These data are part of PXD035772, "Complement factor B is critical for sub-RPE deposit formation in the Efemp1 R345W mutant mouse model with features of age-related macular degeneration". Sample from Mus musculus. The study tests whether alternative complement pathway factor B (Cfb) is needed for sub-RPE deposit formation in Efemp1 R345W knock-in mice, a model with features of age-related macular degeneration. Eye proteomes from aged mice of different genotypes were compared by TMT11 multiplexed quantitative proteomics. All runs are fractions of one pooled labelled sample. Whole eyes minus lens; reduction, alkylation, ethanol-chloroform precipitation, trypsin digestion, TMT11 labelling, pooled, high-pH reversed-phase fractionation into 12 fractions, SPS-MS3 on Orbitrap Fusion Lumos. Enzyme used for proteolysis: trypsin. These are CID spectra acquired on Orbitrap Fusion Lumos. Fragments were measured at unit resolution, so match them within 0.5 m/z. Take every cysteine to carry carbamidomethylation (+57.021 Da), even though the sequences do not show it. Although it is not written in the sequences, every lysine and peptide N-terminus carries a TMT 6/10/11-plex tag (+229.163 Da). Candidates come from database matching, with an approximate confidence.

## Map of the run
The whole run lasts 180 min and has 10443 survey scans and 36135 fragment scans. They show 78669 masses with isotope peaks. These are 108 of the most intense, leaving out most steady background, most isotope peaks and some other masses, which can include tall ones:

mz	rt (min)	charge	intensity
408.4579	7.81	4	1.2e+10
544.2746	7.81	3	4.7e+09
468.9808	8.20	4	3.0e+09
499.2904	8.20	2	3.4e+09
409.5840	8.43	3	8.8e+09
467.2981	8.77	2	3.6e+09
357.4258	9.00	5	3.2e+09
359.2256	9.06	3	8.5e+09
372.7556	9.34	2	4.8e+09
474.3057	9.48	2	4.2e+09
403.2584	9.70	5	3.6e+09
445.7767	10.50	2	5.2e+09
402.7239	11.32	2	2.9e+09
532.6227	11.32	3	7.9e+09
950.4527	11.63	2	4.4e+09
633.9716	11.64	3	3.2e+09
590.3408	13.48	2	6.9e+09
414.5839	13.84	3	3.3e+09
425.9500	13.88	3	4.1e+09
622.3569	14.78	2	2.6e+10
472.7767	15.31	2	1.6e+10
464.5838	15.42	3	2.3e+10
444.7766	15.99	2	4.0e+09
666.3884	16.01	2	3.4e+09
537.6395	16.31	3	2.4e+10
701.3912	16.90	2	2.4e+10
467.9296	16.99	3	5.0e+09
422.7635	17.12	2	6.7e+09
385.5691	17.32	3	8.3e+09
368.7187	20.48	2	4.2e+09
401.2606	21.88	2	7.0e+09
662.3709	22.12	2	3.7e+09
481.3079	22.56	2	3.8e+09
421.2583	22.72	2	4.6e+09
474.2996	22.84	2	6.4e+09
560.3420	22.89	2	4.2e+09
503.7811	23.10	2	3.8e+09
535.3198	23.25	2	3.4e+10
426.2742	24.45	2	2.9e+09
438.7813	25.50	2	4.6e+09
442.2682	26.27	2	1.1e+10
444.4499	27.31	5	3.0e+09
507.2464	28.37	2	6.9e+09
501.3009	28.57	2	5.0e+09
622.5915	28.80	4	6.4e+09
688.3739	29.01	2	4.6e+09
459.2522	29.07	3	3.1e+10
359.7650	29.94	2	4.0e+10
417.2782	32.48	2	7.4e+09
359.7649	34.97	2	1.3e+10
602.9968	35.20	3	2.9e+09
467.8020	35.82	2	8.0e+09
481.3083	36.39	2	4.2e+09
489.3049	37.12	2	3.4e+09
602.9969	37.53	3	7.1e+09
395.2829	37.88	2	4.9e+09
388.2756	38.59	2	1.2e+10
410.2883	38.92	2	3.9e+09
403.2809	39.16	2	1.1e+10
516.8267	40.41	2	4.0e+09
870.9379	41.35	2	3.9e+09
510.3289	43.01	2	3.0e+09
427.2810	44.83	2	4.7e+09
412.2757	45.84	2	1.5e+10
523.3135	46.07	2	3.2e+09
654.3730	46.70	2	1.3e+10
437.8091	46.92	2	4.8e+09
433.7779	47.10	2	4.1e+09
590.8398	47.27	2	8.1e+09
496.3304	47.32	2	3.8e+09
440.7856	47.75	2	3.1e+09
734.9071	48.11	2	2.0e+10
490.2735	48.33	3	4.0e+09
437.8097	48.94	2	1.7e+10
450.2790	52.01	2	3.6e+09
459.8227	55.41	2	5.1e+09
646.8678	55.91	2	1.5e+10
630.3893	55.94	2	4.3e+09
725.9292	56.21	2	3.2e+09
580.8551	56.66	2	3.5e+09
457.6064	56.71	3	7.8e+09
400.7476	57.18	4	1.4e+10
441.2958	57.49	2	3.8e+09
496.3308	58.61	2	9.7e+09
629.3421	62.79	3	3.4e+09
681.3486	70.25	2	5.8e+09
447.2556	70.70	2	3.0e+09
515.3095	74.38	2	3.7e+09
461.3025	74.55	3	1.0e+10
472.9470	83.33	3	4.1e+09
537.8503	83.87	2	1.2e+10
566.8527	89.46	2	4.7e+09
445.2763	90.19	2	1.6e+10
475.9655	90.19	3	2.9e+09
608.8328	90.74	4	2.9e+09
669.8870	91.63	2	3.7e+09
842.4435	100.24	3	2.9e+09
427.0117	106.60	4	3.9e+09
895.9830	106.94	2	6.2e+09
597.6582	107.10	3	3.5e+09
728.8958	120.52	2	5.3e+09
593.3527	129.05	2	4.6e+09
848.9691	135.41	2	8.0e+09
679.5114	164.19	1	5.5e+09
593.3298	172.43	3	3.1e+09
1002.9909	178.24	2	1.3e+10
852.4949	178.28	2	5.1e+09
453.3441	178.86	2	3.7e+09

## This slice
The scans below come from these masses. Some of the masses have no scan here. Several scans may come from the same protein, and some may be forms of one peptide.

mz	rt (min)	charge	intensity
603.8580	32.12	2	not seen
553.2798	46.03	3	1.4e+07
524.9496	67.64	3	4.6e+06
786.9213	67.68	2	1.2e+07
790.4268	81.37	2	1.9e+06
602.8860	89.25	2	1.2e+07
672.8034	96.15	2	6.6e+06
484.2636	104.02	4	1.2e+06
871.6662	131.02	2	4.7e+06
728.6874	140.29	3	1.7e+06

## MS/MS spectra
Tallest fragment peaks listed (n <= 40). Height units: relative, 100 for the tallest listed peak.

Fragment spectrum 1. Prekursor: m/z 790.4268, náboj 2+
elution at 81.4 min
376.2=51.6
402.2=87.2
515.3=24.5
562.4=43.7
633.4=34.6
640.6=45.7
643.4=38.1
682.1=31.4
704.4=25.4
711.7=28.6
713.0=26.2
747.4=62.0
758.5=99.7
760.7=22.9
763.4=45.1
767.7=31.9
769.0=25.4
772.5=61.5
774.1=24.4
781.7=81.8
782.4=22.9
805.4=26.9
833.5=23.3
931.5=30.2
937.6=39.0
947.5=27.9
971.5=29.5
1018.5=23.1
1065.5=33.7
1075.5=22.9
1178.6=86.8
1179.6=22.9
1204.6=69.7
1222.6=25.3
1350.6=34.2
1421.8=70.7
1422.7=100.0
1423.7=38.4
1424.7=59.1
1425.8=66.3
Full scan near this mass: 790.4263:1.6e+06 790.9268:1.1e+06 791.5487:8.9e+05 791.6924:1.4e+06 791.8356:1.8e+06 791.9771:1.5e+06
Plausible peptides:
  GDLQW[Trp->Kynurenin]NAGEK	0.90
Protein: Clathrin coat assembly protein AP180 (Snap91, Q61548)
Fragment assignments: 376.2 = y1; 562.4 = y3; 633.4 = y4; 747.4 = y5; 937.6 = y6; 1065.5 = y7; 1178.6 = y8; 402.2 = b2; 515.3 = b3; 643.4 = b4; 833.5 = b5; 947.5 = b6; 1018.5 = b7; 1075.5 = b8; 1204.6 = b9; 805.4 = a5; 781.7 = precursor-H2O²⁺; 1179.6 = y8+i

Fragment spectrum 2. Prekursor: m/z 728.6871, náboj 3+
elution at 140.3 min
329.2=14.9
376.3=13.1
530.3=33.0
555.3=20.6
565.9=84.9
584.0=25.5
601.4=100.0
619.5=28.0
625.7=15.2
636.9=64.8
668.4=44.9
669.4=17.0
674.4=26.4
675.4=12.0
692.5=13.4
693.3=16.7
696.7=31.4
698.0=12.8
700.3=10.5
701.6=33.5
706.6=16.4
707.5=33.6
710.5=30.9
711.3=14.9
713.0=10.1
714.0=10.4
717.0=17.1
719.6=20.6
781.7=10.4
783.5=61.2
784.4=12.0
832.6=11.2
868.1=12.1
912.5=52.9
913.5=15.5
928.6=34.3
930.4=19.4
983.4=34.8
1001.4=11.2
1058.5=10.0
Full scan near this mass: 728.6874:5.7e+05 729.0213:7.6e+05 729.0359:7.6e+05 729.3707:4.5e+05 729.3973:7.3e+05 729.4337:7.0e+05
Plausible peptides:
  LEEEAEEAAAEDPEIGPR	0.90
Protein: Arf-GAP with GTPase, ANK repeat and PH domain-containing protein 1 (Agap1, E9Q3K3)
Fragment assignments: 329.2 = y3; 668.4 = y6; 783.5 = y7; 912.5 = y8; 983.4 = y9; 930.4 = b6; 530.3 = b7²⁺; 636.9 = b10²⁺; 701.6 = b11²⁺; 928.6 = b15²⁺; 601.4 = b3 or b9²⁺; 692.5 = y13²⁺ or b11-H2O²⁺; 669.4 = y6+i; 784.4 = y7+i; 913.5 = y8+i

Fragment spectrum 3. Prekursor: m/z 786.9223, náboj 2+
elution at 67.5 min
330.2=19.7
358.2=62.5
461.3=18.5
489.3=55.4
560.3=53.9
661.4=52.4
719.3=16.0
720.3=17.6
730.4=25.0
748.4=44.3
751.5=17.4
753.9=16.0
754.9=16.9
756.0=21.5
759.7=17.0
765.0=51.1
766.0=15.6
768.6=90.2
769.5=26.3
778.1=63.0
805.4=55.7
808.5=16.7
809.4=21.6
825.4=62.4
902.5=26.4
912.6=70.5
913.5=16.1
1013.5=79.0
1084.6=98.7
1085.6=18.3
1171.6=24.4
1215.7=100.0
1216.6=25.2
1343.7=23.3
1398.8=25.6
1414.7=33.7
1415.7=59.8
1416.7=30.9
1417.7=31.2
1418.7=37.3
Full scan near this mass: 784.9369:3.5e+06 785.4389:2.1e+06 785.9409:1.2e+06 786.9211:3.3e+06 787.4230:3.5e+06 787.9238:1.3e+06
Plausible peptides:
  QMATSGPPTAGGLR	0.99
Protein: Small VCP/p97-interacting protein (Svip, Q3UZP4)
Fragment assignments: 768.6 = y8; 825.4 = y9; 912.6 = y10; 1013.5 = y11; 1084.6 = y12; 1215.7 = y13; 358.2 = b1; 489.3 = b2; 560.3 = b3; 661.4 = b4; 748.4 = b5; 805.4 = b6; 902.5 = b7; 1171.6 = b10; 1398.8 = b13; 751.5 = y8-NH3; 808.5 = y9-NH3; 730.4 = b5-H2O; 330.2 = a1; 461.3 = a2; 778.1 = precursor-H2O²⁺; 769.5 = y8+i; 913.5 = y10+i; 1085.6 = y12+i; 1216.6 = y13+i

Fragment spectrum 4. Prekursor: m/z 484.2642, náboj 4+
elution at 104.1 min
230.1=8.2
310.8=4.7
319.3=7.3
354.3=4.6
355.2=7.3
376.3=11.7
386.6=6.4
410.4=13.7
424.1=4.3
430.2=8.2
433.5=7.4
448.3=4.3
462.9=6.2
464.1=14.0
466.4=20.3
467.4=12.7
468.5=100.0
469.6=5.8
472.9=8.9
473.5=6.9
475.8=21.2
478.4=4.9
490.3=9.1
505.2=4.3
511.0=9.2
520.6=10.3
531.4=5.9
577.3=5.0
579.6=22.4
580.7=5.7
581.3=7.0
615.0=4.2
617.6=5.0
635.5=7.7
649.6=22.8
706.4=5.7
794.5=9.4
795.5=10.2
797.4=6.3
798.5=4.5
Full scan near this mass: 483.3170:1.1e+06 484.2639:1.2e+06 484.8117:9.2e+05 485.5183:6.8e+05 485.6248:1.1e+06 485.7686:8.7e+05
Plausible peptides:
  SIM[Oxidation]EAHFVHFNK	0.99
Protein: Carbonic anhydrase 6 (Ca6, P18761)
Fragment assignments: 376.3 = y1; 490.3 = y2; 319.3 = y3²⁺; 511.0 = y6²⁺; 579.6 = y7²⁺; 615.0 = y8²⁺; 410.4 = y8³⁺; 430.2 = b2; 577.3 = b3; 706.4 = b4; 531.4 = b7²⁺; 649.6 = b9²⁺; 520.6 = b11³⁺

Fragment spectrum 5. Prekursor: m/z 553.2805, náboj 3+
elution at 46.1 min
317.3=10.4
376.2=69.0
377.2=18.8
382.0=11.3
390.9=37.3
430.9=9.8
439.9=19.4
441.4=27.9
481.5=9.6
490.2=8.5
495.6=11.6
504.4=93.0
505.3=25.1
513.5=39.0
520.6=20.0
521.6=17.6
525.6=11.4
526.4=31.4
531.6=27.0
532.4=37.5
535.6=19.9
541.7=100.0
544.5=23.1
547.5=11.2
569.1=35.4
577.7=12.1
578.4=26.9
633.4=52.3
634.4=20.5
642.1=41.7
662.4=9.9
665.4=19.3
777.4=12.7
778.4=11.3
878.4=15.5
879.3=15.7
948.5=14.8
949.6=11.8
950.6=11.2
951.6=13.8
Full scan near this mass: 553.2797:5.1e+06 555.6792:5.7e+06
Plausible peptides:
  W[Trp->Kynurenin]NQDTM[Oxidation]EQK	0.85
Protein: Splicing factor 1 (Sf1, Q64213)
Fragment assignments: 376.2 = y1; 504.4 = y2; 633.4 = y3; 317.3 = y3²⁺; 390.9 = y4²⁺; 441.4 = y5²⁺; 662.4 = b3; 777.4 = b4; 878.4 = b5; 439.9 = b5²⁺; 513.5 = b6²⁺; 577.7 = b7²⁺; 642.1 = b8²⁺; 569.1 = b7-H2O²⁺; 547.5 = precursor-H2O³⁺; 377.2 = y1+i; 505.3 = y2+i

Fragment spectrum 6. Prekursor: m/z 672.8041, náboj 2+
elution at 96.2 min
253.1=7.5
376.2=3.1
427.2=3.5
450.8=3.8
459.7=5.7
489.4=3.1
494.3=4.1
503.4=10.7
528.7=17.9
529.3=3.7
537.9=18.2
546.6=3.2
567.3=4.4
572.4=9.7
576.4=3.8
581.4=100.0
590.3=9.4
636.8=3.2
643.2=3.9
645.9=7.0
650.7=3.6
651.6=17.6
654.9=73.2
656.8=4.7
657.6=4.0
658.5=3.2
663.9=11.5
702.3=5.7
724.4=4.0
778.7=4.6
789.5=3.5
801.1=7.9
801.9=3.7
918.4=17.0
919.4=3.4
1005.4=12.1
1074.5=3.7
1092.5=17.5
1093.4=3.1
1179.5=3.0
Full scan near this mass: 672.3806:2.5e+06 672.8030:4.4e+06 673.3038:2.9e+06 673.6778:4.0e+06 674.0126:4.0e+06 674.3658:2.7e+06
Plausible peptides:
  DIDESESSSF	0.95
Protein: Crooked neck-like protein 1 (Crnkl1, P63154)
Fragment assignments: 253.1 = y2; 427.2 = y4; 643.2 = y6; 702.3 = b4; 918.4 = b6; 1005.4 = b7; 1092.5 = b8; 1179.5 = b9; 1074.5 = b8-H2O; 663.9 = precursor-H2O²⁺; 919.4 = b6+i; 1093.4 = b8+i

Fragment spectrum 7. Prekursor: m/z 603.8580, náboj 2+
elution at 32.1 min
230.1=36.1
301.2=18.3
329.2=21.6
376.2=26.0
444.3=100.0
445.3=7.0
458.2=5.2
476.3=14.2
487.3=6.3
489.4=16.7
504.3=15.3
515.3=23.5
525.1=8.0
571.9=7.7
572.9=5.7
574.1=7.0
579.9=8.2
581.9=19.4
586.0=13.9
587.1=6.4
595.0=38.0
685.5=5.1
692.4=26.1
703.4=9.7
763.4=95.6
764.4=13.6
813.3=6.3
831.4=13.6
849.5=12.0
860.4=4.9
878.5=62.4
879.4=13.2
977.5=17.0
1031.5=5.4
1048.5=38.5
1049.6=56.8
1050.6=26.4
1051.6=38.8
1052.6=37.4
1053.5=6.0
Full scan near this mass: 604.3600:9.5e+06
Plausible peptides:
  VDASTQK	0.98
Protein: Multiple PDZ domain protein (Mpdz, Q8VBX6)
Fragment assignments: 376.2 = y1; 504.3 = y2; 692.4 = y4; 763.4 = y5; 878.5 = y6; 329.2 = b1; 444.3 = b2; 515.3 = b3; 703.4 = b5; 831.4 = b6; 860.4 = y6-H2O; 685.5 = b5-H2O; 813.3 = b6-H2O; 301.2 = a1; 595.0 = precursor-H2O²⁺; 445.3 = b2+i; 764.4 = y5+i; 879.4 = y6+i

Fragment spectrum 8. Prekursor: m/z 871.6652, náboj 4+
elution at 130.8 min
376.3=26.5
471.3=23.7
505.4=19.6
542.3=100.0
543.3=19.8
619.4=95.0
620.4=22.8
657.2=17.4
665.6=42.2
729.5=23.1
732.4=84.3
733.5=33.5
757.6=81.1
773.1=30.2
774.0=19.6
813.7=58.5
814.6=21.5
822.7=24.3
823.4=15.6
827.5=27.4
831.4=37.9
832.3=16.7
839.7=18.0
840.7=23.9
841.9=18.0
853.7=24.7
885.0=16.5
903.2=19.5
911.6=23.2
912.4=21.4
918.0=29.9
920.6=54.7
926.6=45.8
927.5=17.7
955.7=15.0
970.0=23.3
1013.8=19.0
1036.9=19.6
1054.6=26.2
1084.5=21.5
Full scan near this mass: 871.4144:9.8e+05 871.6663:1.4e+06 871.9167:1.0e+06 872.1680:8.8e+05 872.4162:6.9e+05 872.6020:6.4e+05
Plausible peptides:
  QLAPGMVQQM[Oxidation]QSVCSDCNGEGEVINEK via the M+1 peak	0.85
Protein: DnaJ homolog subfamily A member 2 (Dnaja2, Q9QYJ0)
Fragment assignments: 376.3 = y1; 505.4 = y2; 619.4 = y3; 732.4 = y4; 831.4 = y5; 840.7 = y13²⁺; 920.6 = y14²⁺; 970.0 = y15²⁺; 1013.8 = y16²⁺; 471.3 = b2; 542.3 = b3; 827.5 = b6; 926.6 = b7; 1054.6 = b8; 665.6 = b10²⁺; 729.5 = b11²⁺; 773.1 = b12²⁺; 822.7 = b13²⁺; 813.7 = b13-H2O²⁺; 543.3 = b3+i; 620.4 = y3+i; 733.5 = y4+i; 832.3 = y5+i; 927.5 = b7+i

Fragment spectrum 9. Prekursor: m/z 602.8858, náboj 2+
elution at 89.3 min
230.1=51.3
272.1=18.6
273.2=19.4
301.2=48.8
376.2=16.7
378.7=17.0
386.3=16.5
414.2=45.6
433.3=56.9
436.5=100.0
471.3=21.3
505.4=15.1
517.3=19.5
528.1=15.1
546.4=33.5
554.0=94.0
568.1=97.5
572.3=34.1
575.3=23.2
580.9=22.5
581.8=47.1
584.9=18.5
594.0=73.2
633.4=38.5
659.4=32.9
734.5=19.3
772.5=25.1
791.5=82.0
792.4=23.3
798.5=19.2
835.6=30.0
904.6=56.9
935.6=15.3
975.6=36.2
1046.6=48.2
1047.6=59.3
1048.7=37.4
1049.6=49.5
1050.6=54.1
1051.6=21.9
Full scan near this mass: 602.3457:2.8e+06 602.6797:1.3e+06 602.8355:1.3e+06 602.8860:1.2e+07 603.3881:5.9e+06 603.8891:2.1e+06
Plausible peptides:
  ALGTSIGK	0.99
Protein: Crooked neck-like protein 1 (Crnkl1, P63154)
Fragment assignments: 376.2 = y1; 433.3 = y2; 546.4 = y3; 633.4 = y4; 734.5 = y5; 791.5 = y6; 904.6 = y7; 301.2 = b1; 414.2 = b2; 471.3 = b3; 572.3 = b4; 659.4 = b5; 772.5 = b6; 273.2 = a1; 386.3 = a2; 594.0 = precursor-H2O²⁺; 792.4 = y6+i

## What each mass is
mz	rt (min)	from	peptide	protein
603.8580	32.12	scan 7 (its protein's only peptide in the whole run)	VDASTQK	Mpdz (rests on one peptide)
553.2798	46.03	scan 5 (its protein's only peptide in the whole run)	W[Trp->Kynurenin]NQDTM[Oxidation]EQK	Sf1 (rests on one peptide)
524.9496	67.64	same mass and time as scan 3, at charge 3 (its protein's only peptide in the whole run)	QMATSGPPTAGGLR	Svip (rests on one peptide)
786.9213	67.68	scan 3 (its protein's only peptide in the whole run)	QMATSGPPTAGGLR	Svip (rests on one peptide)
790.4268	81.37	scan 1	GDLQW[Trp->Kynurenin]NAGEK	Snap91
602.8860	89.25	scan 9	ALGTSIGK	Crnkl1
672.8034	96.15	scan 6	DIDESESSSF	Crnkl1
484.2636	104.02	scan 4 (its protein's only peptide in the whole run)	SIM[Oxidation]EAHFVHFNK	Ca6 (rests on one peptide)
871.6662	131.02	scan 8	QLAPGMVQQM[Oxidation]QSVCSDCNGEGEVINEK via the M+1 peak	Dnaja2
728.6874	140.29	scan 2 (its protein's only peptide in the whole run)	LEEEAEEAAAEDPEIGPR	Agap1 (rests on one peptide)

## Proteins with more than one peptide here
- Scans 6 and 9: 2 peptides of Crooked neck-like protein 1 (Crnkl1, P63154). These scans cover residues 434-441 and 681-690 of its 690 residues.